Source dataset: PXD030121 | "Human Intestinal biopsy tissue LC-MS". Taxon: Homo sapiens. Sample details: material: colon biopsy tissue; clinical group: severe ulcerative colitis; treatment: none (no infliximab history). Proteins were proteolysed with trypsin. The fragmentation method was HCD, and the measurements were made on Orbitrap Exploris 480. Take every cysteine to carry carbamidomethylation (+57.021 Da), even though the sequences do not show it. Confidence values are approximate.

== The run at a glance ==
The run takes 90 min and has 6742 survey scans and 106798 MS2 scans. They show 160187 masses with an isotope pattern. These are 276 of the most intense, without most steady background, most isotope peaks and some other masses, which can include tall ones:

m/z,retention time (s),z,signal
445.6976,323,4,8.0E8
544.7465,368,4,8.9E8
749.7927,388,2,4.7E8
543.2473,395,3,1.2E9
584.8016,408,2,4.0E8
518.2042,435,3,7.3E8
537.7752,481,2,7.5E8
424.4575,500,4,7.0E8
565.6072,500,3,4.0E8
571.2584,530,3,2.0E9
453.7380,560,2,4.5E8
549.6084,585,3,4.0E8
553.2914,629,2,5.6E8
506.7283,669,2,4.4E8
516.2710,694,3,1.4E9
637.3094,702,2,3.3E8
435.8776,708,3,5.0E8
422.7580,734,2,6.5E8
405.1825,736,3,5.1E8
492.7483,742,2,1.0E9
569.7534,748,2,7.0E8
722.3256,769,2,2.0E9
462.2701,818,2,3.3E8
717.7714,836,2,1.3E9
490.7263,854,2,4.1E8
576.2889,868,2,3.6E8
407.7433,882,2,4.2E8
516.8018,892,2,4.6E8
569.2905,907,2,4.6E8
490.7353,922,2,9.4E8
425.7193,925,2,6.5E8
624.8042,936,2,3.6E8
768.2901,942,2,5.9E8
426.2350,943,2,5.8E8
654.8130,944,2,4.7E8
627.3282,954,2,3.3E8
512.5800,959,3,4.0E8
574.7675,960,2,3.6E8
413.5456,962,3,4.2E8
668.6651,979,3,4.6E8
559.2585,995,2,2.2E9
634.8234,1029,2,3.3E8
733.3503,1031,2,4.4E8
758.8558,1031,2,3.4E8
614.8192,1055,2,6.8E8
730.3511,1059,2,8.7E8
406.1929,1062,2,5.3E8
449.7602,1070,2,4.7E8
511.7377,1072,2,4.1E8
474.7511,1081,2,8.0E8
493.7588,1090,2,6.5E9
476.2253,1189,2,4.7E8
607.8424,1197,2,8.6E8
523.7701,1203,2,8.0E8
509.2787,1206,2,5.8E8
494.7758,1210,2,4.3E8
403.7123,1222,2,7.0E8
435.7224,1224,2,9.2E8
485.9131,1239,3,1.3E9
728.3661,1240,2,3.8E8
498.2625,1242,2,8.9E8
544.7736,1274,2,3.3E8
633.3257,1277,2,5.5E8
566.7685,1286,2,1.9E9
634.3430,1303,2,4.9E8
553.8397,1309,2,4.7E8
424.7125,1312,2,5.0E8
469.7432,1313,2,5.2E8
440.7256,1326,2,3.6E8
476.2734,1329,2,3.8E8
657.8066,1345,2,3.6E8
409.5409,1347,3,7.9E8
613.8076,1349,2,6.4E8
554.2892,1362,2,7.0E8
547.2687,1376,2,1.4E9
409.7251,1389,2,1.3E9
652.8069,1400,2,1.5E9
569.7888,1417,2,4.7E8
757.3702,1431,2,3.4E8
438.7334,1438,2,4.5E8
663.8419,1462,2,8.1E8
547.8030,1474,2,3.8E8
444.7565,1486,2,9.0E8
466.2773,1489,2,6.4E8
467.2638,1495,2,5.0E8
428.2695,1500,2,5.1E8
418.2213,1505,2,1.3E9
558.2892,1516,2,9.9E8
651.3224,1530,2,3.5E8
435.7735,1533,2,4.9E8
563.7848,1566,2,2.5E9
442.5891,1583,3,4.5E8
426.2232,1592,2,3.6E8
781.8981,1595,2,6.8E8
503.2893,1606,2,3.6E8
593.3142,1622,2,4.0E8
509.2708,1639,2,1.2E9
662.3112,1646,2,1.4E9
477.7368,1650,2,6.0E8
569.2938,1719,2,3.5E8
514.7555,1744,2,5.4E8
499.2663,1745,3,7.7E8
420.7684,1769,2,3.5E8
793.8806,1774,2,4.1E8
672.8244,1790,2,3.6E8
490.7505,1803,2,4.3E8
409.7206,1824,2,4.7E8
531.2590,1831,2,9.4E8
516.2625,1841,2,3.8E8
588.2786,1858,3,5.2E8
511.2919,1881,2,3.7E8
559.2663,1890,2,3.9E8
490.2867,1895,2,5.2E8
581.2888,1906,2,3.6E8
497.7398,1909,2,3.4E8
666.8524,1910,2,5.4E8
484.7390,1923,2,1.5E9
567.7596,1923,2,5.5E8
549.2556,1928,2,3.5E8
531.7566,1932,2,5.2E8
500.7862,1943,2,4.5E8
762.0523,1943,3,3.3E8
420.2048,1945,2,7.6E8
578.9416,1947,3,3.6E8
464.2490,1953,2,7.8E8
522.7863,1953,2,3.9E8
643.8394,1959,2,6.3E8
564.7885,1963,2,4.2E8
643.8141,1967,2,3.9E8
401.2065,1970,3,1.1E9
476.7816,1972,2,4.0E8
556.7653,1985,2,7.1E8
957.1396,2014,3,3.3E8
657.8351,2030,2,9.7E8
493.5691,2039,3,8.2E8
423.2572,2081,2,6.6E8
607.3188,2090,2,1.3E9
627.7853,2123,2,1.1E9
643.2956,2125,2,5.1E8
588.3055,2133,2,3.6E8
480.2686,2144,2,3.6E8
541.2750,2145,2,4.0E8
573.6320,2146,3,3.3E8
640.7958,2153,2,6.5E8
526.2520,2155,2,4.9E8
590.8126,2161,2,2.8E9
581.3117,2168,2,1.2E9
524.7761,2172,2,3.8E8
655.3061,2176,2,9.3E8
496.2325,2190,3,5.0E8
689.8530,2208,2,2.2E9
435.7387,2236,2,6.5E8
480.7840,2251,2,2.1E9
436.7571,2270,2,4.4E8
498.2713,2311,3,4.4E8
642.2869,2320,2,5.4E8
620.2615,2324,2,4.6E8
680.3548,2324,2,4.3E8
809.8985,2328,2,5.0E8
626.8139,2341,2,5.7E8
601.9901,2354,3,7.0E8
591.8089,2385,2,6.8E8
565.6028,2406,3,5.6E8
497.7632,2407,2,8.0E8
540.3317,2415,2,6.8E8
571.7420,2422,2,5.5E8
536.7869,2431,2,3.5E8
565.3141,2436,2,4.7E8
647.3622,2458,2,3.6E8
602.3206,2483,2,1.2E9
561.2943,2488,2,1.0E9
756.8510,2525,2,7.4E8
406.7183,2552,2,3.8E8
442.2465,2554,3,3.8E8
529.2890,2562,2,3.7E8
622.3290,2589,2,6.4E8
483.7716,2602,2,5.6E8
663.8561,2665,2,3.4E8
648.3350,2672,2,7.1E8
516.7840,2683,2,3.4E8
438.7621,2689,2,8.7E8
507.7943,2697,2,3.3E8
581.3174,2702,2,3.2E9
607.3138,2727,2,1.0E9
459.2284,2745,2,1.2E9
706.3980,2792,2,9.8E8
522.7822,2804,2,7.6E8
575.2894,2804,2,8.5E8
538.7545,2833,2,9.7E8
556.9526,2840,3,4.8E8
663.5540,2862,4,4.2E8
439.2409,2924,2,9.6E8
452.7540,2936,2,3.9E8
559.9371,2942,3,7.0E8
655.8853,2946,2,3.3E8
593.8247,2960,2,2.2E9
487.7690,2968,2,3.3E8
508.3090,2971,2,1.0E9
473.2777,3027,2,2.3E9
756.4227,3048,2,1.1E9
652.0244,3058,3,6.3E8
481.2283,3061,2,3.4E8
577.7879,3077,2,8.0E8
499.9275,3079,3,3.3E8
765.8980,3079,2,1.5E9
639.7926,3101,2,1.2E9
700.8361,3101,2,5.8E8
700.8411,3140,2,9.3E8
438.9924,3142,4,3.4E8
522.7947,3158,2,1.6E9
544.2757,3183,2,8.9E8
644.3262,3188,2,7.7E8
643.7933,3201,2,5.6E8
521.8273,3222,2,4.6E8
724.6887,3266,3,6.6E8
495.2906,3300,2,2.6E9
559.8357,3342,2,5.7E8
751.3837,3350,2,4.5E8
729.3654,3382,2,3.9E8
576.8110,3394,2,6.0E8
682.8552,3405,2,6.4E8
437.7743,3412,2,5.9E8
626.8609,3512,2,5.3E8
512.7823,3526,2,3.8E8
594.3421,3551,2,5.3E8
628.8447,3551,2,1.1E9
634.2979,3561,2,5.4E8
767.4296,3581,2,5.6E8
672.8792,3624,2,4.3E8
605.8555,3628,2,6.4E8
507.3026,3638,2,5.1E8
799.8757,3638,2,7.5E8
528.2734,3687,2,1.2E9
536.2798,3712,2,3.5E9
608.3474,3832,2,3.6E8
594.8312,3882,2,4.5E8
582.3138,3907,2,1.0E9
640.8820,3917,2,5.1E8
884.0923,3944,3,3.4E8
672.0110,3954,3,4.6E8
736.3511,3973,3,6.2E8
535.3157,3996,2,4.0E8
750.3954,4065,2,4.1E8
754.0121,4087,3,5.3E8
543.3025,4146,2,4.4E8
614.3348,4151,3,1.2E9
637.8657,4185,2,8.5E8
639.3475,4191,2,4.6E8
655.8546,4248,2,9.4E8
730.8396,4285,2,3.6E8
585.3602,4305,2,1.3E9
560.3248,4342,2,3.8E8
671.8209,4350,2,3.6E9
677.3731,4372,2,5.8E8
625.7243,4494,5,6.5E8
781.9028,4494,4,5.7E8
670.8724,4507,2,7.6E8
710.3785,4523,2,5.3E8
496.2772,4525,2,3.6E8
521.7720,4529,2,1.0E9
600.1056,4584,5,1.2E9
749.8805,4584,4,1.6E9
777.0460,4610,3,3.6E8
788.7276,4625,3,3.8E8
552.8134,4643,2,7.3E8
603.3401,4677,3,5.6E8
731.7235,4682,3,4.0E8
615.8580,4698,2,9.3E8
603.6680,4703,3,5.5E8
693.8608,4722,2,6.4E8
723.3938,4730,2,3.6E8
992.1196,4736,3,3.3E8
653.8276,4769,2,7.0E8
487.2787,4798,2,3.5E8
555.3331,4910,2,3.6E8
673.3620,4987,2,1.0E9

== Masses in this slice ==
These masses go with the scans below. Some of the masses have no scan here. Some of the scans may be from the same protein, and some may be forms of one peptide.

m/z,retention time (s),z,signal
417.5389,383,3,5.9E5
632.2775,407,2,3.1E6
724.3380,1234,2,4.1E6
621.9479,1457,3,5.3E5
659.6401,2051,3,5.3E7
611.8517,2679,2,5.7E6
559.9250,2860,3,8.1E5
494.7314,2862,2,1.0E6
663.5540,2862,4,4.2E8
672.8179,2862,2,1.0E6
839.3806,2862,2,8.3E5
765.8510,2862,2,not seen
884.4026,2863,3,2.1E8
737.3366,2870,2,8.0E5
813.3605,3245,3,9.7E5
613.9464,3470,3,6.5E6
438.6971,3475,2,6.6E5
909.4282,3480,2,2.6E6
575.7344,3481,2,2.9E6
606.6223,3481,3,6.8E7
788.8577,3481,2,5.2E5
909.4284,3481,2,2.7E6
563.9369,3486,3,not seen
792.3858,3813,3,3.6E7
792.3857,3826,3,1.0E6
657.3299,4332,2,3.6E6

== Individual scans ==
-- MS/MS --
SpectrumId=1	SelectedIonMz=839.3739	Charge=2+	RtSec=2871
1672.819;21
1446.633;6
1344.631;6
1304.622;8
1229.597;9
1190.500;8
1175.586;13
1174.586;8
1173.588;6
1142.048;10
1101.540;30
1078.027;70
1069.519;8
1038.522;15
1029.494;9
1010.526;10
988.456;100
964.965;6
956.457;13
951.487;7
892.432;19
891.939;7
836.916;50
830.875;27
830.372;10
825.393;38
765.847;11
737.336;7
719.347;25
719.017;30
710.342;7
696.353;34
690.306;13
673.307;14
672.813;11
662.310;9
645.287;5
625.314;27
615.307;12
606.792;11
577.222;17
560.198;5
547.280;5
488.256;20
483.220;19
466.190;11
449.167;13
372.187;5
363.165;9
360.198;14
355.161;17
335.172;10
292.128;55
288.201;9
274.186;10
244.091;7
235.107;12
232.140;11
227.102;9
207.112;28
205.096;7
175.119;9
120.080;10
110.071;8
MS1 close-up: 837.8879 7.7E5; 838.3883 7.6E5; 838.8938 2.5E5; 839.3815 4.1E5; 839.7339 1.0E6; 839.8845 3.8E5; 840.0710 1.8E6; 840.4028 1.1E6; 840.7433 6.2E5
Interpretation: FGEDQIYEAHQQGR
Probability: 90%
Protein: Marginal zone B- and B1-cell-specific protein (MZB1, Q8WU39)
Identified fragments:
110.071 → imm H
120.080 → imm F
175.119 → y1
205.096 → b2
232.140 → y2
244.091 → DQ internal
360.198 → y3
449.167 → b4
488.256 → y4
560.198 → b5-NH3
577.222 → b5
606.792 → y10-NH3^2
615.307 → y10^2
625.314 → y5
662.310 → a6
672.813 → y11^2
690.306 → b6
696.353 → y6
737.336 → y12^2
765.847 → y13^2
825.393 → y7
830.372 → p-H2O^2
830.875 → p-NH3^2
988.456 → y8
1101.540 → y9
1190.500 → b10
1229.597 → y10
1344.631 → y11
1446.633 → b12

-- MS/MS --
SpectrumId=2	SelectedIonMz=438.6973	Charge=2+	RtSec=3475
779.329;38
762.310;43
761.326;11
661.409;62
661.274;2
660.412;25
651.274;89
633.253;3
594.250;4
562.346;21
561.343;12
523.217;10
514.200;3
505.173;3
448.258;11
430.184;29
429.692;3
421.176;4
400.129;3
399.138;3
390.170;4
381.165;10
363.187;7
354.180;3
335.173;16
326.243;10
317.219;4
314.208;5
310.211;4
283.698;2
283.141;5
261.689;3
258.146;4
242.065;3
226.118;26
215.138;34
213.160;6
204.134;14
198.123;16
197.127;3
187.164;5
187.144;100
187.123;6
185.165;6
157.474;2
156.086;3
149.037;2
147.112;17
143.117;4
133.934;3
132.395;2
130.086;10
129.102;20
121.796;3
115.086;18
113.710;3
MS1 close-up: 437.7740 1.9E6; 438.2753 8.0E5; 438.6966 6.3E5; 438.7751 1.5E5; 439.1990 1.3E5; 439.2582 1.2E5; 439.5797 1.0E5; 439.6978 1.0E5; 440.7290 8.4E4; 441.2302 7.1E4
Interpretation: PQGACSEK
Probability: 99%
Protein: Marginal zone B- and B1-cell-specific protein (MZB1, Q8WU39)
Identified fragments:
129.102 → y1-H2O
130.086 → y1-NH3
147.112 → y1
198.123 → a2
226.118 → b2
258.146 → y2-H2O
283.141 → b3
354.180 → b4
363.187 → y3
381.165 → y7-H2O^2
390.170 → y7^2
429.692 → p-H2O^2
430.184 → p-NH3^2
514.200 → b5
523.217 → y4
594.250 → y5
651.274 → y6
761.326 → y7-H2O
762.310 → y7-NH3
779.329 → y7

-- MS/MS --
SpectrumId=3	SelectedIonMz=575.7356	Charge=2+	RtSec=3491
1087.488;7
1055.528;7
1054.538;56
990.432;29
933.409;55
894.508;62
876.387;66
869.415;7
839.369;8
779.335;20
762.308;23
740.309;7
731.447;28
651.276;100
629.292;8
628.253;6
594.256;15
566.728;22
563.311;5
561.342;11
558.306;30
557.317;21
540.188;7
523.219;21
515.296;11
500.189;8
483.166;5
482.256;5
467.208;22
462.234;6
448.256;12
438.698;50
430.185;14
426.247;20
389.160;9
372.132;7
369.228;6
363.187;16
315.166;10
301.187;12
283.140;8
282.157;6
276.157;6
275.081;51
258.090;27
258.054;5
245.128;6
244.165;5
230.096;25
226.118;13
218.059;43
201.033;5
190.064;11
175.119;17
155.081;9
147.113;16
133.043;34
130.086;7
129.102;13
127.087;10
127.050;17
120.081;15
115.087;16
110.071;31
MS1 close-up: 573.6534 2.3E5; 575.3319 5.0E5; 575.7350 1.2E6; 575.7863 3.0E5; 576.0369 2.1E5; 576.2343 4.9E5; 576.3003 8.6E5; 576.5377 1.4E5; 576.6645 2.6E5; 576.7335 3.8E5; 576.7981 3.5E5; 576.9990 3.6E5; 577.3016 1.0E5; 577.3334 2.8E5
Relative to scan 2, the neutral mass is about 274.08 Da heavier. Recurring here: that scan's y1, y3, y4, y5, y6 and y7. Shifted by that mass: that scan's b2 to 500.189 (b5 here), b4 to 628.253 (b7 here).
Interpretation: CGGPQGACSEK
Probability: 99%
Protein: Marginal zone B- and B1-cell-specific protein (MZB1, Q8WU39)
Identified fragments:
127.087 → GP-CO internal
129.102 → y1-H2O
130.086 → y1-NH3
133.043 → a1
147.113 → y1
155.081 → GP internal
190.064 → a2
218.059 → b2
226.118 → PQ internal
275.081 → b3
276.157 → y2
283.140 → GPQ internal
363.187 → y3
372.132 → b4
430.185 → y8-NH3^2
438.698 → y8^2
467.208 → y9^2
483.166 → b5-NH3
500.189 → b5
523.219 → y4
540.188 → b6-NH3
566.728 → p-H2O^2
594.256 → y5
628.253 → b7
651.276 → y6
762.308 → y7-NH3
779.335 → y7
876.387 → y8
933.409 → y9
990.432 → y10

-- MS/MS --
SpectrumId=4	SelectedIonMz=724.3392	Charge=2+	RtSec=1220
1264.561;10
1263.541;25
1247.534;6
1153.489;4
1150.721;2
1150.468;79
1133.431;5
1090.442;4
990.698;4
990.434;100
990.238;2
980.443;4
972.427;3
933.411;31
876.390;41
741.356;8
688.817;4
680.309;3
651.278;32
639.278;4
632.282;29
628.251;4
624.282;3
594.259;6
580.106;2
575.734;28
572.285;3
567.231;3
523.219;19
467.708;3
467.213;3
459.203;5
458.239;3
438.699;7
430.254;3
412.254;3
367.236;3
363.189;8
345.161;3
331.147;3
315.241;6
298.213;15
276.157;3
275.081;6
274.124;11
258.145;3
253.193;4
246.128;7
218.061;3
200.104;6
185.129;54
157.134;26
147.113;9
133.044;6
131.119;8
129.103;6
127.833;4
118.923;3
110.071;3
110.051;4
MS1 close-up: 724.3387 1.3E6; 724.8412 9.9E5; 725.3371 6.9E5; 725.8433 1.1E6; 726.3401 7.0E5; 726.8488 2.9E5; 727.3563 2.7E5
Compared with scan 3, this peptide measures about 297.21 Da heavier. Shared peaks include that scan's y4, y5, y6, y8, y8^2, y9, y9^2 and y10. Shifted by that mass: that scan's b3 to 572.285 (b6 here).
Interpretation: ALLCGGPQGACSEK
Probability: 99%
Protein: Marginal zone B- and B1-cell-specific protein (MZB1, Q8WU39)
Identified fragments:
129.103 → y1-H2O
133.044 → imm C(cam)
147.113 → y1
157.134 → a2
185.129 → b2
218.061 → CG internal
246.128 → LC-CO internal
258.145 → y2-H2O
274.124 → LC internal
275.081 → CGG internal
276.157 → y2
298.213 → b3
331.147 → LCG internal
363.189 → y3
438.699 → y8^2
458.239 → b4
467.213 → y9^2
523.219 → y4
567.231 → y11-NH3^2
572.285 → b6
575.734 → y11^2
594.259 → y5
632.282 → y12^2
651.278 → y6
680.309 → y13-NH3^2
688.817 → y13^2
876.390 → y8
933.411 → y9
972.427 → y10-H2O
990.434 → y10
1133.431 → y11-NH3
1150.468 → y11
1263.541 → y12

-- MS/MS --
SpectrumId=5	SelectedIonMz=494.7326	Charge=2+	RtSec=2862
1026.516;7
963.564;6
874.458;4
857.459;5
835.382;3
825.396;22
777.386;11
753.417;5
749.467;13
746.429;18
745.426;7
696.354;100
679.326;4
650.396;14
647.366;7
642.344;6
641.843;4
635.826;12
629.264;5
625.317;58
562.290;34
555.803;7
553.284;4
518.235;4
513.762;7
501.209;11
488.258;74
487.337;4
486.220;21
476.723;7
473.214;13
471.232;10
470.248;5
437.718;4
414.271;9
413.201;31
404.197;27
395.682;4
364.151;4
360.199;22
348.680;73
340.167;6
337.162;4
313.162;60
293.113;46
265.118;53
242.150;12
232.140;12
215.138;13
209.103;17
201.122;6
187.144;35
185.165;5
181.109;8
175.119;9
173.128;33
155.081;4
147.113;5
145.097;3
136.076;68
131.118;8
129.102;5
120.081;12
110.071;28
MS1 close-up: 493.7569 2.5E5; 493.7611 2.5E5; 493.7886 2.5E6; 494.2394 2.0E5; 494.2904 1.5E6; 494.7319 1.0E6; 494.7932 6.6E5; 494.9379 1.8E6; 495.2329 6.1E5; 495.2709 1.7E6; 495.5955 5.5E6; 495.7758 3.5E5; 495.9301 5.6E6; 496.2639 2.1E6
Relative to scan 1, the neutral mass is about 689.28 Da lighter. The two peak together, so the shorter may have broken off the longer in the ion source. Shared peaks include that scan's y1, y2, y3, y4, y5, y6 and y7. Shifted by that mass: scan 1's b10 to 501.209 (b4 here).
Interpretation: YEAHQQGR
Probability: 99%
Protein: Marginal zone B- and B1-cell-specific protein (MZB1, Q8WU39)
Identified fragments:
110.071 → imm H
136.076 → imm Y
175.119 → y1
181.109 → AH-CO internal
209.103 → AH internal
232.140 → y2
265.118 → a2
293.113 → b2
313.162 → y5^2
337.162 → AHQ internal
340.167 → y6-NH3^2
348.680 → y6^2
360.199 → y3
364.151 → b3
404.197 → y7-H2O^2
413.201 → y7^2
470.248 → y4-H2O
471.232 → y4-NH3
473.214 → a4
486.220 → p-NH3^2
488.258 → y4
501.209 → b4
625.317 → y5
629.264 → b5
679.326 → y6-NH3
696.354 → y6
825.396 → y7

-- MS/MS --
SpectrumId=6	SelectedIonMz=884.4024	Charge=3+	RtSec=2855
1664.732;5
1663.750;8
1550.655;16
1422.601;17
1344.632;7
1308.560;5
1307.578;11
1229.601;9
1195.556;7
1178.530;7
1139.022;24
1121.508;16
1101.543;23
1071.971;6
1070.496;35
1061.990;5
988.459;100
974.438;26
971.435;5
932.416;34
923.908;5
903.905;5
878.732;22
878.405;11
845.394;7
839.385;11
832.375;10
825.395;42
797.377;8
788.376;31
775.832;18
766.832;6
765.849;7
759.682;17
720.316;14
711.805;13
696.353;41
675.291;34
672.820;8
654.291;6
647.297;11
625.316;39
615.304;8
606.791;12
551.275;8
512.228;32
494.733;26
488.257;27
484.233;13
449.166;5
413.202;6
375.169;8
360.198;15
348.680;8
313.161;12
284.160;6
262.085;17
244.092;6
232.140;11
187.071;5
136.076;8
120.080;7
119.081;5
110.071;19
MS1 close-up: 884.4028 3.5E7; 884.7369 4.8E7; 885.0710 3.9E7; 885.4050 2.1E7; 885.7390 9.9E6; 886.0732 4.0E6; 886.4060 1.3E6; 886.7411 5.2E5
Relative to scan 1, the neutral mass is about 973.45 Da heavier. The two peak together, so the shorter may have broken off the longer in the ion source. The peaks in common include that scan's y7, y8, y9, y10, y10^2, y11, y11^2 and y13^2. Moved by the same mass: that scan's b2 to 1178.530 (b10 here), b4 to 1422.601 (b12 here), b5 to 1550.655 (b13 here), b6 to 1663.750 (b14 here).
Interpretation: TCLHYLGEFGEDQIYEAHQQGR
Probability: 99%
Protein: Marginal zone B- and B1-cell-specific protein (MZB1, Q8WU39)
Identified fragments:
110.071 → imm H
120.080 → imm F
136.076 → imm Y
187.071 → GE internal
232.140 → y2
244.092 → DQ internal
262.085 → b2
313.161 → y5^2
348.680 → y6^2
360.198 → y3
375.169 → b3
413.202 → y7^2
449.166 → FGED internal
484.233 → a4
488.257 → y4
494.733 → y8^2
512.228 → b4
551.275 → y9^2
606.791 → y10-NH3^2
615.304 → y10^2
625.316 → y5
647.297 → a5
654.291 → b11^2
672.820 → y11^2
675.291 → b5
696.353 → y6
711.805 → b12^2
759.682 → y19^3
765.849 → y13^2
766.832 → b13-H2O^2
775.832 → b13^2
788.376 → b6
797.377 → y20^3
825.395 → y7
832.375 → b14^2
839.385 → y14^2
845.394 → b7
878.405 → p-H2O^3
878.732 → p-NH3^3
903.905 → y15^2
923.908 → y16-NH3^2
932.416 → y16^2
971.435 → y8-NH3
974.438 → b8
988.459 → y8
1070.496 → y18^2
1101.543 → y9
1121.508 → b9
1139.022 → y19^2
1178.530 → b10
1195.556 → y20^2
1229.601 → y10
1307.578 → b11
1344.632 → y11
1422.601 → b12
1550.655 → b13
1663.750 → b14

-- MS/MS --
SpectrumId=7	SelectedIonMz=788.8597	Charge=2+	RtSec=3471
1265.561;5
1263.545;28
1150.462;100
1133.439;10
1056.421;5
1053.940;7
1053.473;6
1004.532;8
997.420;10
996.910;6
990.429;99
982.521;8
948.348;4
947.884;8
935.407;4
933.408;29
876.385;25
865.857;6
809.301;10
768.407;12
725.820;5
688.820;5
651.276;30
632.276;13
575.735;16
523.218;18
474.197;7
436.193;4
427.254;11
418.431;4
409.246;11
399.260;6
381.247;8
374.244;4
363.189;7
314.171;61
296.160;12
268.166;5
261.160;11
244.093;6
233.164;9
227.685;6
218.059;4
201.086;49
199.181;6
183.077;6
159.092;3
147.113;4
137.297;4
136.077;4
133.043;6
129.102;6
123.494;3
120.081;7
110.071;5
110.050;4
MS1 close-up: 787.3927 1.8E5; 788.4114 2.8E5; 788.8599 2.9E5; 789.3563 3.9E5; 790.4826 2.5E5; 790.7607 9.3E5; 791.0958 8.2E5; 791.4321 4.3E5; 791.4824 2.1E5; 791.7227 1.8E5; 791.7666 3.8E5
Against scan 4, the neutral mass is about 129.04 Da heavier. The peaks in common include that scan's y8, y9, y10, y11, y11^2, y12, y12^2 and y13^2. Shifted by that mass: that scan's b2 to 314.171 (b3 here), b3 to 427.254 (b4 here).
Interpretation: EALLCGGPQGACSEK
Probability: 99%
Protein: Marginal zone B- and B1-cell-specific protein (MZB1, Q8WU39)
Identified fragments:
129.102 → y1-H2O
133.043 → imm C(cam)
147.113 → y1
183.077 → b2-H2O
201.086 → b2
218.059 → CG internal
296.160 → b3-H2O
314.171 → b3
363.189 → y3
399.260 → a4
409.246 → b4-H2O
427.254 → b4
523.218 → y4
575.735 → y11^2
632.276 → y12^2
651.276 → y6
688.820 → y13^2
876.385 → y8
933.408 → y9
990.429 → y10
1133.439 → y11-NH3
1150.462 → y11
1263.545 → y12

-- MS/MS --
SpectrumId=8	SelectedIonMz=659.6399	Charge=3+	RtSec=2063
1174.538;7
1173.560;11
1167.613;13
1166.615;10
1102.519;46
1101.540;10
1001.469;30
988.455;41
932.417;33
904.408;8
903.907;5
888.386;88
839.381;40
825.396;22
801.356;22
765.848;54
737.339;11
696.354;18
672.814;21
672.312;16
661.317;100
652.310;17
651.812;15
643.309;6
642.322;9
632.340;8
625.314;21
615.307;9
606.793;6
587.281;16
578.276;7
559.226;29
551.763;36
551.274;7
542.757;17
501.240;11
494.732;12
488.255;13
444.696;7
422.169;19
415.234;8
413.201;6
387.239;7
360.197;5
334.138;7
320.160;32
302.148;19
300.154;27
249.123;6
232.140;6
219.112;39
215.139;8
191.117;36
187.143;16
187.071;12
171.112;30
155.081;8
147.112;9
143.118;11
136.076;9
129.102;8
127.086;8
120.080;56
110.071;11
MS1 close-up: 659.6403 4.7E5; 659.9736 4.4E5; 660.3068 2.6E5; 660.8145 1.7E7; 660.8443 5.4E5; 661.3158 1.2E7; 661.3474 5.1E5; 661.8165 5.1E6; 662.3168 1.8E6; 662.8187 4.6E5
Against scan 1, the neutral mass is about 299.16 Da heavier. Shared peaks include that scan's y6, y7, y8, y9, y10^2, y11^2, y12^2 and y13^2.
Interpretation: LGEFGEDQIYEAHQQGR
Probability: 99%
Protein: Marginal zone B- and B1-cell-specific protein (MZB1, Q8WU39)
Identified fragments:
110.071 → imm H
120.080 → imm F
136.076 → imm Y
143.118 → a2
171.112 → b2
232.140 → y2
300.154 → b3
334.138 → GEF internal
360.197 → y3
413.201 → y7^2
488.255 → y4
494.732 → y8^2
542.757 → y9-NH3^2
551.274 → y9^2
606.793 → y10-NH3^2
615.307 → y10^2
625.314 → y5
672.814 → y11^2
696.354 → y6
737.339 → y12^2
765.848 → y13^2
825.396 → y7
839.381 → y14^2
903.907 → y15^2
904.408 → y15^2 iso1
932.417 → y16^2
988.455 → y8
1101.540 → y9

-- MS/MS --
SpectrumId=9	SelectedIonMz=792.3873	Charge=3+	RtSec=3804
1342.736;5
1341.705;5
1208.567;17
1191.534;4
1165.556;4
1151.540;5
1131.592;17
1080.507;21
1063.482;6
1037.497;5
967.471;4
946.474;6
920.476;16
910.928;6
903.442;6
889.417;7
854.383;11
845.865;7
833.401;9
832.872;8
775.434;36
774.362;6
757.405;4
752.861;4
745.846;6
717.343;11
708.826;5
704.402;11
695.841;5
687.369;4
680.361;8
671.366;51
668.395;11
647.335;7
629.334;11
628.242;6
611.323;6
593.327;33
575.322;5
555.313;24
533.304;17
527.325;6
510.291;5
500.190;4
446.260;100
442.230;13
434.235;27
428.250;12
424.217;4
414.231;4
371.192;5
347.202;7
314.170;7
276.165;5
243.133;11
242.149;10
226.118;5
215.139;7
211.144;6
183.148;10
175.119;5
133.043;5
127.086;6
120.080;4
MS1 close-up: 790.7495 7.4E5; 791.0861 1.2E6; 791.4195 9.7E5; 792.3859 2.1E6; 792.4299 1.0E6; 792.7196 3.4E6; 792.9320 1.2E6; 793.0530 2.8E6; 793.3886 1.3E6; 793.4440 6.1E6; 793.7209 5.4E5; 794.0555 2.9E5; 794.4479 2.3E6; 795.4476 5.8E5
Interpretation: GALEALLCGGPQGACSEK[+43.0058]VSATR
Probability: 85%
Competing matches: something unlisted (prob. 15%)
Protein: Marginal zone B- and B1-cell-specific protein (MZB1, Q8WU39)
Identified fragments:
133.043 → imm C(cam)
175.119 → y1
242.149 → b3
276.165 → y2
314.170 → ALE internal
347.202 → y3
371.192 → b4
414.231 → a5
424.217 → b5-H2O
434.235 → y4
442.230 → b5
533.304 → y5
555.313 → b6
668.395 → b7
687.369 → y6-NH3
704.402 → y6
708.826 → y13-NH3^2
717.343 → y13^2
745.846 → y14^2
774.362 → y15^2
845.865 → y16-NH3^2
854.383 → y16^2
903.442 → y8-NH3
910.928 → y17^2
920.476 → y8
967.471 → y18^2
1063.482 → y9-NH3
1080.507 → y9
1151.540 → y10
1191.534 → y11-NH3
1208.567 → y11

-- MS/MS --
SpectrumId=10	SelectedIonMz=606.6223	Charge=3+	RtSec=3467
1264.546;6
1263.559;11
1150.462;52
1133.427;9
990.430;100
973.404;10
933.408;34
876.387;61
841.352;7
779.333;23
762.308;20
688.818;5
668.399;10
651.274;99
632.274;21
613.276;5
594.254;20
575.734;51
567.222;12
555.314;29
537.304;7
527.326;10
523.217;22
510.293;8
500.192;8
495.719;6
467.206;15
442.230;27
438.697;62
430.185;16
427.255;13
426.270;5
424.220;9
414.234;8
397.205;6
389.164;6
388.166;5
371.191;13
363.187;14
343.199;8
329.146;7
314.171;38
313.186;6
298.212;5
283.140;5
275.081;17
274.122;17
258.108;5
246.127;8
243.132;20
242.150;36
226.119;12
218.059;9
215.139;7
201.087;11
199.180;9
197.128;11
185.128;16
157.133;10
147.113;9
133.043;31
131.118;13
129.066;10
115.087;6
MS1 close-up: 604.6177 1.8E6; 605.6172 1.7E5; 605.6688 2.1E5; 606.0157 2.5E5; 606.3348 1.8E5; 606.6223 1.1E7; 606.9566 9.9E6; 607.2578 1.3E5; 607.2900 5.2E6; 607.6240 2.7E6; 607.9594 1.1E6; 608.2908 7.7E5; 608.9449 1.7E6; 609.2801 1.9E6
Compared with scan 7, the neutral mass is about 241.14 Da heavier. The two peak together, so the shorter may have broken off the longer in the ion source. The peaks in common include scan 7's y6, y8, y9, y10, y11, y11^2, y12^2 and y13^2. Moved by the same mass: that scan's b2 to 442.230 (b5 here), b3 to 555.314 (b6 here), b4 to 668.399 (b7 here).
Interpretation: GALEALLCGGPQGACSEK
Probability: 99%
Protein: Marginal zone B- and B1-cell-specific protein (MZB1, Q8WU39)
Identified fragments:
129.066 → b2
133.043 → imm C(cam)
147.113 → y1
157.133 → AL-CO internal
185.128 → AL internal
201.087 → EA internal
215.139 → LE-CO internal
218.059 → CG internal
226.119 → PQ internal
242.150 → b3
243.132 → LE internal
246.127 → LC-CO internal
274.122 → LC internal
275.081 → CGG internal
283.140 → GPQ internal
298.212 → ALL internal
314.171 → ALE internal
343.199 → a4
363.187 → y3
371.191 → b4
388.166 → LCGG internal
414.234 → a5
424.220 → b5-H2O
427.255 → LEAL internal
430.185 → y8-NH3^2
438.697 → y8^2
442.230 → b5
467.206 → y9^2
495.719 → y10^2
523.217 → y4
537.304 → b6-H2O
555.314 → b6
567.222 → y11-NH3^2
575.734 → y11^2
594.254 → y5
632.274 → y12^2
651.274 → y6
668.399 → b7
688.818 → y13^2
762.308 → y7-NH3
779.333 → y7
876.387 → y8
933.408 → y9
973.404 → y10-NH3
990.430 → y10
1133.427 → y11-NH3
1150.462 → y11

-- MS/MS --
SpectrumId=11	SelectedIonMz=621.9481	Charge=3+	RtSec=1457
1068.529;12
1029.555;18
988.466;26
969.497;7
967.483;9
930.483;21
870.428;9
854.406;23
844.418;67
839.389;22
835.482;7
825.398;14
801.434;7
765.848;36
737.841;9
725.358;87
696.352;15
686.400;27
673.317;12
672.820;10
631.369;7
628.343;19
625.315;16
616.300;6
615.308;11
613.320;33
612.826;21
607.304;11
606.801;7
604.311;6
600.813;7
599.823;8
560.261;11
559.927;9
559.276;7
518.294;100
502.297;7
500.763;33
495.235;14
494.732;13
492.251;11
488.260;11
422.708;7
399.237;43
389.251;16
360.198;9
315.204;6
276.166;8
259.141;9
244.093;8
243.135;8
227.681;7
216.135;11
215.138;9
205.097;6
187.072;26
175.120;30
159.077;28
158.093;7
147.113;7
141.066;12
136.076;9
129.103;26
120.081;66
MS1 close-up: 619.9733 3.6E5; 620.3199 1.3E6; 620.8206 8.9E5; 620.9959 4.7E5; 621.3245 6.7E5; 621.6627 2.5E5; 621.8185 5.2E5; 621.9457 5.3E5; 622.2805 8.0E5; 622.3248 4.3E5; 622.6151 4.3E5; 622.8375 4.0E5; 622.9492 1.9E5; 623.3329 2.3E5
Against scan 8, the neutral mass is about 113.08 Da lighter. Shared peaks include that scan's y6, y7, y8, y8^2, y10^2, y11^2, y13^2 and y14^2.
Interpretation: GEFGEDQIYEAHQQGR
Probability: 99%
Protein: Marginal zone B- and B1-cell-specific protein (MZB1, Q8WU39)
Identified fragments:
120.081 → imm F
136.076 → imm Y
158.093 → y1-NH3
159.077 → a2
175.120 → y1
187.072 → b2
360.198 → y3
488.260 → y4
494.732 → y8^2
495.235 → y8^2 iso1
559.927 → y14^3
560.261 → y14^3 iso1
606.801 → y10-NH3^2
615.308 → y10^2
625.315 → y5
672.820 → y11^2
673.317 → y11^2 iso1
696.352 → y6
765.848 → y13^2
825.398 → y7
839.389 → y14^2
988.466 → y8

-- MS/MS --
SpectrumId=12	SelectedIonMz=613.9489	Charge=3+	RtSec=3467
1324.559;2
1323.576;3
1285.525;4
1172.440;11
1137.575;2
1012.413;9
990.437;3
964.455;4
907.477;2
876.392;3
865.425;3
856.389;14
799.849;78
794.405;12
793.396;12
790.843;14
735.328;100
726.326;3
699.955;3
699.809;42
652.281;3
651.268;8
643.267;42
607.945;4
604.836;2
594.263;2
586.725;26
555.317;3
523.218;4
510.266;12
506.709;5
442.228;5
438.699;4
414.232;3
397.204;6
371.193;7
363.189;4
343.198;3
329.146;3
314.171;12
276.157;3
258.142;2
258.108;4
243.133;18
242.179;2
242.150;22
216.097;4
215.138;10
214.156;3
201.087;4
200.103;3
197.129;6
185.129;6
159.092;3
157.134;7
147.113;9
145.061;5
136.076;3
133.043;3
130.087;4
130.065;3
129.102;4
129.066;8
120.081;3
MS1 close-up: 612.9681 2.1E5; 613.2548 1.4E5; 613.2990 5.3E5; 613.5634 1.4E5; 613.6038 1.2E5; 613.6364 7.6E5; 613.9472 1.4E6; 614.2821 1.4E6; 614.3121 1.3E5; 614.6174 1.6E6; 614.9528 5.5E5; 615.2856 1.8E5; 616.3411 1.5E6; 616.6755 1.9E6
Interpretation: unidentified

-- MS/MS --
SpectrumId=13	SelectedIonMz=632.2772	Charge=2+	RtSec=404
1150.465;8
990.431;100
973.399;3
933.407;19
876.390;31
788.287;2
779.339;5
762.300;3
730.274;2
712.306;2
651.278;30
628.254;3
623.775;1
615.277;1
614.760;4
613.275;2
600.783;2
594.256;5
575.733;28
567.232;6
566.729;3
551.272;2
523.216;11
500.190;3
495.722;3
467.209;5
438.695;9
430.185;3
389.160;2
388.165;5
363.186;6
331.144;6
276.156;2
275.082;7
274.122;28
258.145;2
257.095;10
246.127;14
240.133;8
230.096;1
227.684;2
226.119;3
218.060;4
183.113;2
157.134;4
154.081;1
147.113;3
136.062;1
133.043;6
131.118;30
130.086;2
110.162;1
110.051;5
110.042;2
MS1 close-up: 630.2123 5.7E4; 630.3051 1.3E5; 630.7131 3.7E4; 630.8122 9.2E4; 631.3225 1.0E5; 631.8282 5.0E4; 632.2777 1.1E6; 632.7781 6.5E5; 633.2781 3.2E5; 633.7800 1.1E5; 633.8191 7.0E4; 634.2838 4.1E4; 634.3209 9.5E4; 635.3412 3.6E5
Compared with scan 3, this peptide measures about 113.08 Da heavier. Recurring here: that scan's y5, y6, y7, y8, y8^2, y9, y9^2 and y10. Shifted by that mass: scan 3's b2 to 331.144 (b3 here), b3 to 388.165 (b4 here), b5 to 613.275 (b6 here).
Interpretation: LCGGPQGACSEK
Probability: 99%
Protein: Marginal zone B- and B1-cell-specific protein (MZB1, Q8WU39)
Identified fragments:
130.086 → y1-NH3
133.043 → imm C(cam)
147.113 → y1
218.060 → CG internal
226.119 → PQ internal
246.127 → a2
258.145 → y2-H2O
274.122 → b2
275.082 → CGG internal
276.156 → y2
331.144 → b3
363.186 → y3
388.165 → b4
430.185 → y8-NH3^2
438.695 → y8^2
467.209 → y9^2
495.722 → y10^2
523.216 → y4
566.729 → y11-H2O^2
575.733 → y11^2
594.256 → y5
613.275 → b6
651.278 → y6
762.300 → y7-NH3
779.339 → y7
876.390 → y8
933.407 → y9
973.399 → y10-NH3
990.431 → y10
1150.465 → y11

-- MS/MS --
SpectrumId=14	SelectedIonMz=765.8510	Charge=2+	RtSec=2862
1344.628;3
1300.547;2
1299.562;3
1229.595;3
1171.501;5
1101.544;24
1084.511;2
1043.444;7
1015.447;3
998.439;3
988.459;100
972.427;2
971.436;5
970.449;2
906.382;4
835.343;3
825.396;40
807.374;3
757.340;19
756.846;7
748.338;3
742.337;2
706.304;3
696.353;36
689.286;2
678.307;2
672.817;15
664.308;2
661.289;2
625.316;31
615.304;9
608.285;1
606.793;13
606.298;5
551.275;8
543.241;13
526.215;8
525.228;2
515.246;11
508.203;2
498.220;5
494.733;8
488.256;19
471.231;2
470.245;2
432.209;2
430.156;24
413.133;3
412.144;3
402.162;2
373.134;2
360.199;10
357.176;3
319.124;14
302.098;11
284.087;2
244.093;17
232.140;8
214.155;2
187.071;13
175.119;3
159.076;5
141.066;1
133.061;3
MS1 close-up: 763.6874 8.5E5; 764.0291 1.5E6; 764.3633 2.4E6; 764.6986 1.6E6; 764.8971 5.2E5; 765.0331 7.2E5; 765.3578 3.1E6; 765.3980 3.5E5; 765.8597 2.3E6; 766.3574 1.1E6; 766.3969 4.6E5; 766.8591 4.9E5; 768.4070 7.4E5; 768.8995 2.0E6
Relative to scan 1, this peptide measures about 147.05 Da lighter. The peaks in common include scan 1's y6, y7, y8, y9, y10, y10^2, y11 and y11^2. Moved by the same mass: that scan's b10 to 1043.444 (b9 here), b12 to 1299.562 (b11 here).
Interpretation: GEDQIYEAHQQGR
Probability: 99%
Protein: Marginal zone B- and B1-cell-specific protein (MZB1, Q8WU39)
Identified fragments:
159.076 → a2
175.119 → y1
187.071 → b2
232.140 → y2
244.093 → DQ internal
284.087 → b3-H2O
302.098 → b3
357.176 → DQI internal
360.199 → y3
373.134 → EDQ internal
402.162 → a4
412.144 → b4-H2O
413.133 → b4-NH3
430.156 → b4
470.245 → y4-H2O
471.231 → y4-NH3
488.256 → y4
494.733 → y8^2
515.246 → a5
525.228 → b5-H2O
526.215 → b5-NH3
543.241 → b5
551.275 → y9^2
606.298 → y10-H2O^2
606.793 → y10-NH3^2
608.285 → y5-NH3
615.304 → y10^2
625.316 → y5
664.308 → y11-NH3^2
672.817 → y11^2
678.307 → a6
696.353 → y6
706.304 → b6
756.846 → p-H2O^2
757.340 → p-NH3^2
825.396 → y7
835.343 → b7
906.382 → b8
970.449 → y8-H2O
971.436 → y8-NH3
988.459 → y8
1015.447 → a9
1043.444 → b9
1084.511 → y9-NH3
1101.544 → y9
1171.501 → b10
1229.595 → y10
1299.562 → b11
1344.628 → y11

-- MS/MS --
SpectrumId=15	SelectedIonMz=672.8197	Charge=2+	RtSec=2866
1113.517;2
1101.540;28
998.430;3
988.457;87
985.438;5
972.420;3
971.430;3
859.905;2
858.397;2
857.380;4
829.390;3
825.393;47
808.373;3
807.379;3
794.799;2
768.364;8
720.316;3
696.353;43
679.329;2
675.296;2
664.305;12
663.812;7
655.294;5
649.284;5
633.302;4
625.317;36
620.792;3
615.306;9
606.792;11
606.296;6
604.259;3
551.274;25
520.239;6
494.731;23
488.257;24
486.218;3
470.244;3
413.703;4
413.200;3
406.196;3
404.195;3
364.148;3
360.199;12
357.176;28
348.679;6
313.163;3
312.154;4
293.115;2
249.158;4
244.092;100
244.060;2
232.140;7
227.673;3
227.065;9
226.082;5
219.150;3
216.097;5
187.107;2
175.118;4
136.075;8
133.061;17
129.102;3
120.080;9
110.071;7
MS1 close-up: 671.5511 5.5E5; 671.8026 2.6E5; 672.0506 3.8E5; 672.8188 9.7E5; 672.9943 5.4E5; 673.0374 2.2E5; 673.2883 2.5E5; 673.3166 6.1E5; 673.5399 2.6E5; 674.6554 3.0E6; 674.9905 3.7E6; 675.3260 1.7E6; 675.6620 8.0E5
Compared with scan 14, this peptide measures about 186.06 Da lighter. The peaks in common include scan 14's y5, y6, y7, y8, y8^2, y9, y9^2 and y10^2. Shifted by that mass: that scan's b4 to 244.092 (b2 here), b5 to 357.176 (b3 here), b6 to 520.239 (b4 here), b7 to 649.284 (b5 here), b8 to 720.316 (b6 here).
Interpretation: DQIYEAHQQGR
Probability: 99%
Protein: Marginal zone B- and B1-cell-specific protein (MZB1, Q8WU39)
Identified fragments:
110.071 → imm H
136.075 → imm Y
175.118 → y1
216.097 → a2
226.082 → b2-H2O
227.065 → b2-NH3
232.140 → y2
244.092 → b2
293.115 → YE internal
313.163 → y5^2
348.679 → y6^2
357.176 → b3
360.199 → y3
364.148 → YEA internal
404.195 → y7-H2O^2
406.196 → IYE internal
413.200 → y7^2
470.244 → y4-H2O
486.218 → y8-NH3^2
488.257 → y4
494.731 → y8^2
520.239 → b4
551.274 → y9^2
606.296 → y10-H2O^2
606.792 → y10-NH3^2
615.306 → y10^2
625.317 → y5
649.284 → b5
663.812 → p-H2O^2
664.305 → p-NH3^2
679.329 → y6-NH3
696.353 → y6
720.316 → b6
807.379 → y7-H2O
808.373 → y7-NH3
825.393 → y7
857.380 → b7
971.430 → y8-NH3
985.438 → b8
988.457 → y8
1101.540 → y9

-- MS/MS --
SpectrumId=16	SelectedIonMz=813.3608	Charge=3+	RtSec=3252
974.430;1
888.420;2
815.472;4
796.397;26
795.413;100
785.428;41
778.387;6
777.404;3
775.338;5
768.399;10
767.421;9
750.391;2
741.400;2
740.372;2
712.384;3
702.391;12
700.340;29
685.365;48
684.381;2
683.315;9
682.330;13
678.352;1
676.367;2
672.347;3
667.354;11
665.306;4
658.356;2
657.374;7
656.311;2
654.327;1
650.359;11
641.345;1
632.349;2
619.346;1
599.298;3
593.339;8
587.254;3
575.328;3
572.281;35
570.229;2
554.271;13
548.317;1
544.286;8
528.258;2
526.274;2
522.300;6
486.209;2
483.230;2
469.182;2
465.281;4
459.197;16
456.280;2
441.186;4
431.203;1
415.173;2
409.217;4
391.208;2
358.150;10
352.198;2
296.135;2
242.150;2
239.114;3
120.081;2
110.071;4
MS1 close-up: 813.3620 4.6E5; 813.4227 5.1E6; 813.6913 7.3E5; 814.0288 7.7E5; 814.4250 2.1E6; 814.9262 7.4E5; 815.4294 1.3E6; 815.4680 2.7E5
Relative to scan 6, the neutral mass is about 213.12 Da lighter. Shared peaks include scan 6's b8. Shifted by that mass: that scan's y6 to 483.230 (y4 here), y8 to 775.338 (y6 here), y9 to 888.420 (y7 here).
Interpretation: TCLHYLGEFGEDQIYEAHQQ
Probability: 60%
Competing matches: something unlisted (prob. 40%)
Protein: Marginal zone B- and B1-cell-specific protein (MZB1, Q8WU39), if the peptide is right
Identified fragments:
110.071 → imm H
120.081 → imm F
483.230 → y4
775.338 → y6
888.420 → y7
974.430 → b8

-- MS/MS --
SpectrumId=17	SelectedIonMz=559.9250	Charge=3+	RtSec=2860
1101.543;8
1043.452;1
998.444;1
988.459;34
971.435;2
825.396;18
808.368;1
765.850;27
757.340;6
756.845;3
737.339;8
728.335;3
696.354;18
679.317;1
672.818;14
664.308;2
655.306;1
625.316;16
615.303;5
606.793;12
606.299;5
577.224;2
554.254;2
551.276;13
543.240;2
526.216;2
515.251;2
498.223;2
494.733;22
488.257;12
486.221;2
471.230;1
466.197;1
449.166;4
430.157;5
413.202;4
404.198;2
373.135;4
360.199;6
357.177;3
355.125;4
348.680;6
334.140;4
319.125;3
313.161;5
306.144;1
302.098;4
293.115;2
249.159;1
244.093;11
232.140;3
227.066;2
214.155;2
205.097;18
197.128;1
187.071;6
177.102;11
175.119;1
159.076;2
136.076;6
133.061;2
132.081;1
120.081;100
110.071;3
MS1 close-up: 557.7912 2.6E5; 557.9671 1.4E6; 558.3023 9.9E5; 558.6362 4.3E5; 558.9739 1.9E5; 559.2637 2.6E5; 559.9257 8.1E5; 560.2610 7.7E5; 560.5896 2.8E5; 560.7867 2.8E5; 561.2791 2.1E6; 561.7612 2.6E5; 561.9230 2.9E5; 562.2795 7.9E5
Same neutral mass as scan 1, at another charge and at about the same time. Shared peaks include scan 1's y6, y7, y8, y9, y10^2, y11^2, y12^2 and y13^2.
Interpretation: FGEDQIYEAHQQGR
Probability: 99%
Protein: Marginal zone B- and B1-cell-specific protein (MZB1, Q8WU39)
Identified fragments:
110.071 → imm H
120.081 → imm F
136.076 → imm Y
159.076 → GE-CO internal
175.119 → y1
177.102 → a2
187.071 → GE internal
205.097 → b2
232.140 → y2
244.093 → DQ internal
293.115 → YE internal
302.098 → GED internal
306.144 → a3
313.161 → y5^2
334.140 → b3
348.680 → y6^2
355.125 → EDQ-H2O internal
357.177 → DQI internal
360.199 → y3
373.135 → EDQ internal
404.198 → y7-H2O^2
413.202 → y7^2
430.157 → GEDQ internal
449.166 → b4
471.230 → y4-NH3
486.221 → y8-NH3^2
488.257 → y4
494.733 → y8^2
551.276 → y9^2
554.254 → p-NH3^3
577.224 → b5
606.299 → y10-H2O^2
606.793 → y10-NH3^2
615.303 → y10^2
625.316 → y5
664.308 → y11-NH3^2
672.818 → y11^2
696.354 → y6
728.335 → y12-H2O^2
737.339 → y12^2
756.845 → y13-H2O^2
757.340 → y13-NH3^2
765.850 → y13^2
808.368 → y7-NH3
825.396 → y7
971.435 → y8-NH3
988.459 → y8
1101.543 → y9

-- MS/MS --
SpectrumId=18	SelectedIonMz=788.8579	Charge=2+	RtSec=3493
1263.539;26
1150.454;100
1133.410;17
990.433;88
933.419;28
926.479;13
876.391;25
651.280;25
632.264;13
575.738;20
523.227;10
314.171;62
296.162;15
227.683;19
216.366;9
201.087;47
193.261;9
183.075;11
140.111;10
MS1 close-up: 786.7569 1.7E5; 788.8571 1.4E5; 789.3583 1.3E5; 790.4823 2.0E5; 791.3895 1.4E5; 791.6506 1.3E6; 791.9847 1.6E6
The same precursor as scan 7 and at about the same time. The peaks in common include that scan's y4, y6, y8, y9, y10, y11, y11^2 and y12.
Interpretation: EALLCGGPQGACSEK
Probability: 99%
Protein: Marginal zone B- and B1-cell-specific protein (MZB1, Q8WU39)
Identified fragments:
183.075 → b2-H2O
201.087 → b2
296.162 → b3-H2O
314.171 → b3
523.227 → y4
575.738 → y11^2
651.280 → y6
876.391 → y8
933.419 → y9
990.433 → y10
1150.454 → y11
1263.539 → y12

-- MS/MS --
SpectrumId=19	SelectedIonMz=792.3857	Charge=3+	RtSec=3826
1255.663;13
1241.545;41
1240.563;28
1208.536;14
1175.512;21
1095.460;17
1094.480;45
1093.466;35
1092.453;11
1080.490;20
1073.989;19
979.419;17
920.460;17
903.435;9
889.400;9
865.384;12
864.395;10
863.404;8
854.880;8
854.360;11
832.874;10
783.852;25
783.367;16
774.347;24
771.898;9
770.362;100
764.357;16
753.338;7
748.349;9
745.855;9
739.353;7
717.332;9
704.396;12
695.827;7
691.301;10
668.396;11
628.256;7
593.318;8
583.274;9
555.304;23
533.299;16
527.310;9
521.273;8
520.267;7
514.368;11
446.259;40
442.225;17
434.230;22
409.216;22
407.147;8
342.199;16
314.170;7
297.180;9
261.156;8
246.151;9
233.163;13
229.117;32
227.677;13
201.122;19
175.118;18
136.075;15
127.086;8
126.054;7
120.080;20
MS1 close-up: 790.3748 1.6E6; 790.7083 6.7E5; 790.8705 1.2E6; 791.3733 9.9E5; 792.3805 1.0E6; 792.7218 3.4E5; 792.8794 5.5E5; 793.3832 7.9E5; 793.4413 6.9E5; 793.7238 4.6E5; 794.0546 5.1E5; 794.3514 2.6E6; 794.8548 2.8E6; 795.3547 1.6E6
Interpretation: GALEALLCGGPQGACSEK[+43.0058]VSATR
Probability: 40%
Competing matches: something unlisted (prob. 60%)
Protein: Marginal zone B- and B1-cell-specific protein (MZB1, Q8WU39), if the peptide is right
Identified fragments:
175.118 → y1
434.230 → y4
442.225 → b5
527.310 → a6
533.299 → y5
555.304 → b6
668.396 → b7
704.396 → y6
717.332 → y13^2
745.855 → y14^2
774.347 → y15^2
854.360 → y16^2
903.435 → y8-NH3
920.460 → y8
1080.490 → y9
1208.536 → y11

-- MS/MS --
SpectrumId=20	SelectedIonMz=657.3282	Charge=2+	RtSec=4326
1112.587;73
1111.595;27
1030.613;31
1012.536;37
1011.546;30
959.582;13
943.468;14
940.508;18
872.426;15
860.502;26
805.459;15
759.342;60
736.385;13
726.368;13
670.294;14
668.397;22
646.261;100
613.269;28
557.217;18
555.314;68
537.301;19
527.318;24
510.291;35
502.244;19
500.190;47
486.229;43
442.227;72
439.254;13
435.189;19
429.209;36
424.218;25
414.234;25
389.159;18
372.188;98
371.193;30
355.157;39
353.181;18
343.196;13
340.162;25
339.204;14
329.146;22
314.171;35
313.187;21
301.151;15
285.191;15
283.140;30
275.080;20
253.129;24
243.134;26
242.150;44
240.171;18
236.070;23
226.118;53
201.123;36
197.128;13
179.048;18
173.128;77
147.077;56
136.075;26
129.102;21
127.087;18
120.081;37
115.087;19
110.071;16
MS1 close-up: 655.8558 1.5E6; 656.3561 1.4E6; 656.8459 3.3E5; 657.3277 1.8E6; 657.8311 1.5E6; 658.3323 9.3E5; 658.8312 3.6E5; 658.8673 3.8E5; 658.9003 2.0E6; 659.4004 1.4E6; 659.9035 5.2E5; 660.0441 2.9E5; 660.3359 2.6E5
Compared with scan 10, the neutral mass is about 504.20 Da lighter. Shared peaks include scan 10's b3, b4, b5, b6 and b7. Shifted by that mass: that scan's y8 to 372.188 (y4 here), y9 to 429.209 (y5 here), y10 to 486.229 (y6 here), y11 to 646.261 (y7 here).
Interpretation: GALEALLCGGPQGA
Probability: 99%
Protein: Marginal zone B- and B1-cell-specific protein (MZB1, Q8WU39)
Identified fragments:
147.077 → y2
242.150 → b3
275.080 → CGG internal
283.140 → GPQ internal
314.171 → ALE internal
340.162 → GGPQ internal
343.196 → a4
353.181 → b4-H2O
355.157 → y4-NH3
371.193 → b4
372.188 → y4
414.234 → a5
424.218 → b5-H2O
429.209 → y5
442.227 → b5
486.229 → y6
527.318 → a6
537.301 → b6-H2O
555.314 → b6
646.261 → y7
668.397 → b7
759.342 → y8
872.426 → y9
943.468 → y10

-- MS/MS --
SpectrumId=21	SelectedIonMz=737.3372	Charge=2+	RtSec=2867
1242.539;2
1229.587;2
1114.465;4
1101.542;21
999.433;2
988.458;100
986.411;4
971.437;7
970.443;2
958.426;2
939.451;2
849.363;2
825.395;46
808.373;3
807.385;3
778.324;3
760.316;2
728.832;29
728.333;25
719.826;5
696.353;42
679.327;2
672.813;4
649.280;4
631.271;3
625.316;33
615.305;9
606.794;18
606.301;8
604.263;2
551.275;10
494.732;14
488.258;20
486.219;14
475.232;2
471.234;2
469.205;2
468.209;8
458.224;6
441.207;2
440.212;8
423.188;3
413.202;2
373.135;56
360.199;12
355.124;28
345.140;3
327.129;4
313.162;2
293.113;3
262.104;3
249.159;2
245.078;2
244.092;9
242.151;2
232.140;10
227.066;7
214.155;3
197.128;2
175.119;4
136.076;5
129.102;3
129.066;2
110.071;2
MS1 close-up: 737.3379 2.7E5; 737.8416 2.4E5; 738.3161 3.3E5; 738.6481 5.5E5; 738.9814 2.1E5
Relative to scan 14, this peptide measures about 57.03 Da lighter. Shared peaks include that scan's y6, y7, y8, y8^2, y9, y9^2, y10^2 and y11^2. Shifted by that mass: scan 14's b4 to 373.135 (b3 here), b5 to 486.219 (b4 here), b6 to 649.280 (b5 here), b7 to 778.324 (b6 here), b8 to 849.363 (b7 here).
Interpretation: EDQIYEAHQQGR
Probability: 99%
Protein: Marginal zone B- and B1-cell-specific protein (MZB1, Q8WU39)
Identified fragments:
110.071 → imm H
136.076 → imm Y
175.119 → y1
214.155 → QI-CO internal
227.066 → b2-H2O
232.140 → y2
242.151 → QI internal
244.092 → DQ internal
245.078 → b2
293.113 → YE internal
345.140 → a3
355.124 → b3-H2O
360.199 → y3
373.135 → b3
413.202 → y7^2
458.224 → a4
468.209 → b4-H2O
471.234 → y4-NH3
486.219 → b4
488.258 → y4
494.732 → y8^2
551.275 → y9^2
606.301 → y10-H2O^2
606.794 → y10-NH3^2
615.305 → y10^2
625.316 → y5
631.271 → b5-H2O
649.280 → b5
672.813 → y11^2
679.327 → y6-NH3
696.353 → y6
728.333 → p-H2O^2
728.832 → p-NH3^2
760.316 → b6-H2O
778.324 → b6
807.385 → y7-H2O
808.373 → y7-NH3
825.395 → y7
849.363 → b7
958.426 → a8
970.443 → y8-H2O
971.437 → y8-NH3
986.411 → b8
988.458 → y8
1101.542 → y9
1242.539 → b10

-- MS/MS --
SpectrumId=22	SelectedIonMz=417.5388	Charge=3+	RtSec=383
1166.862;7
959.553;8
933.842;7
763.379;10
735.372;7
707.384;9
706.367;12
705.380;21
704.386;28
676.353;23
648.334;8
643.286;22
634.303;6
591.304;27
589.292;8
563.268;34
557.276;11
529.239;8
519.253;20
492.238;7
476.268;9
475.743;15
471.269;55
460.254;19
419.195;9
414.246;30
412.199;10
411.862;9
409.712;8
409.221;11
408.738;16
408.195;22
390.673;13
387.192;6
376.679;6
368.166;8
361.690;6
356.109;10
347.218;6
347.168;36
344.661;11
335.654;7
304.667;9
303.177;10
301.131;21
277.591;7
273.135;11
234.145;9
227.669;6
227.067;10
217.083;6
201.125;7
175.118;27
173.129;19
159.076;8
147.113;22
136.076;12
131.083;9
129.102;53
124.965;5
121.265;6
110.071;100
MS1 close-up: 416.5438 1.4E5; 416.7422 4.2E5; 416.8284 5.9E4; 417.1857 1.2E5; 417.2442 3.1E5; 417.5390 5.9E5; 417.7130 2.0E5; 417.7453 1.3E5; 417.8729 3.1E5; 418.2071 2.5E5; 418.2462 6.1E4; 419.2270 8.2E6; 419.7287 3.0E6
Interpretation: HYLDNHGPAAR
Probability: 99%
Protein: Lysophospholipase D GDPD3 (GDPD3, Q7L5L3)
Identified fragments:
110.071 → imm H
136.076 → imm Y
175.118 → y1
273.135 → a2
301.131 → b2
304.667 → y6^2
361.690 → y7^2
390.673 → b6^2
411.862 → p-NH3^3
412.199 → p-NH3^3 iso1
414.246 → y4
419.195 → y8^2
471.269 → y5
475.743 → y9^2
529.239 → b4
557.276 → y10^2
591.304 → y6-NH3
643.286 → b5

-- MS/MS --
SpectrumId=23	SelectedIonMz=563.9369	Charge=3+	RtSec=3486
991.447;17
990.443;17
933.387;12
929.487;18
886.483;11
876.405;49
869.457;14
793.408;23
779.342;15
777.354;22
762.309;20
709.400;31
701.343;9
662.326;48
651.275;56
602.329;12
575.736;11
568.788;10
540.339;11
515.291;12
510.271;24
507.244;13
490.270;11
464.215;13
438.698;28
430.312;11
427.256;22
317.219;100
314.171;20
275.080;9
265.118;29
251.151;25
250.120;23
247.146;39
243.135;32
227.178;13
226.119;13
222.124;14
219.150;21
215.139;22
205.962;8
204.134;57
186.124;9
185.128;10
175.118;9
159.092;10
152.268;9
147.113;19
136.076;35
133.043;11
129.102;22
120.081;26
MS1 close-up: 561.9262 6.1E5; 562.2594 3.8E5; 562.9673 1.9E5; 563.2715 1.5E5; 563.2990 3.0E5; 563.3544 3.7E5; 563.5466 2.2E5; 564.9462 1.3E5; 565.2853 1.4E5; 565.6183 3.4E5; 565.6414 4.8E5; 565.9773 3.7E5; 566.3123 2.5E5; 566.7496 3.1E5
Compared with scan 7, the neutral mass is about 113.08 Da heavier. Shared peaks include scan 7's y1, y6, y10 and y11^2. Shifted by that mass: scan 7's b2 to 314.171 (b3 here), b3 to 427.256 (b4 here), b4 to 540.339 (b5 here).
Interpretation: LEALLCGGPQGACSEK
Probability: 99%
Protein: Marginal zone B- and B1-cell-specific protein (MZB1, Q8WU39)
Identified fragments:
129.102 → y1-H2O
133.043 → imm C(cam)
147.113 → y1
215.139 → a2
243.135 → b2
275.080 → CGG internal
314.171 → b3
427.256 → b4
438.698 → y8^2
540.339 → b5
575.736 → y11^2
651.275 → y6
762.309 → y7-NH3
779.342 → y7
990.443 → y10
991.447 → y10 iso1

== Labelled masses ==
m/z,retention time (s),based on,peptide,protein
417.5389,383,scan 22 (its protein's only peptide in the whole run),HYLDNHGPAAR,GDPD3 (rests on one peptide)
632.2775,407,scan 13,LCGGPQGACSEK,MZB1
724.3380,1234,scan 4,ALLCGGPQGACSEK,MZB1
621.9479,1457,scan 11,GEFGEDQIYEAHQQGR,MZB1
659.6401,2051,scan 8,LGEFGEDQIYEAHQQGR,MZB1
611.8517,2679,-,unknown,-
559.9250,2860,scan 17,FGEDQIYEAHQQGR,MZB1
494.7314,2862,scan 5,YEAHQQGR,MZB1
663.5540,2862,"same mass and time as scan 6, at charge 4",TCLHYLGEFGEDQIYEAHQQGR,MZB1
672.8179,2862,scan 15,DQIYEAHQQGR,MZB1
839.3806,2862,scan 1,FGEDQIYEAHQQGR,MZB1
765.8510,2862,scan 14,GEDQIYEAHQQGR,MZB1
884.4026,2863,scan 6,TCLHYLGEFGEDQIYEAHQQGR,MZB1
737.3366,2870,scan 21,EDQIYEAHQQGR,MZB1
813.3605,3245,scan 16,TCLHYLGEFGEDQIYEAHQQ (uncertain),"MZB1, if the peptide is right"
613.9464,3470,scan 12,unknown,-
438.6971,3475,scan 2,PQGACSEK,MZB1
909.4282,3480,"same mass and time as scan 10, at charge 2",GALEALLCGGPQGACSEK,MZB1
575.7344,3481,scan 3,CGGPQGACSEK,MZB1
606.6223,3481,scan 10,GALEALLCGGPQGACSEK,MZB1
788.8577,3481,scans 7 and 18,EALLCGGPQGACSEK,MZB1
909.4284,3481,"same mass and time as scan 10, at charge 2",GALEALLCGGPQGACSEK,MZB1
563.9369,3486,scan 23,LEALLCGGPQGACSEK,MZB1
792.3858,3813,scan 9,GALEALLCGGPQGACSEK[+43.0058]VSATR,MZB1
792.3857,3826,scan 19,GALEALLCGGPQGACSEK[+43.0058]VSATR (only a guess),"MZB1, if the peptide is right"
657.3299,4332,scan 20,GALEALLCGGPQGA,MZB1

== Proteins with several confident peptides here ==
- Scans 1, 2, 3, 4, 5, 6, 7, 8, 9, 10, 11, 13, 14, 15, 17, 18, 20, 21 and 23: 17 peptides of Marginal zone B- and B1-cell-specific protein (MZB1, Q8WU39). These scans cover residues 142-186 of its 189 residues. Scans 16 and 19 may belong here too.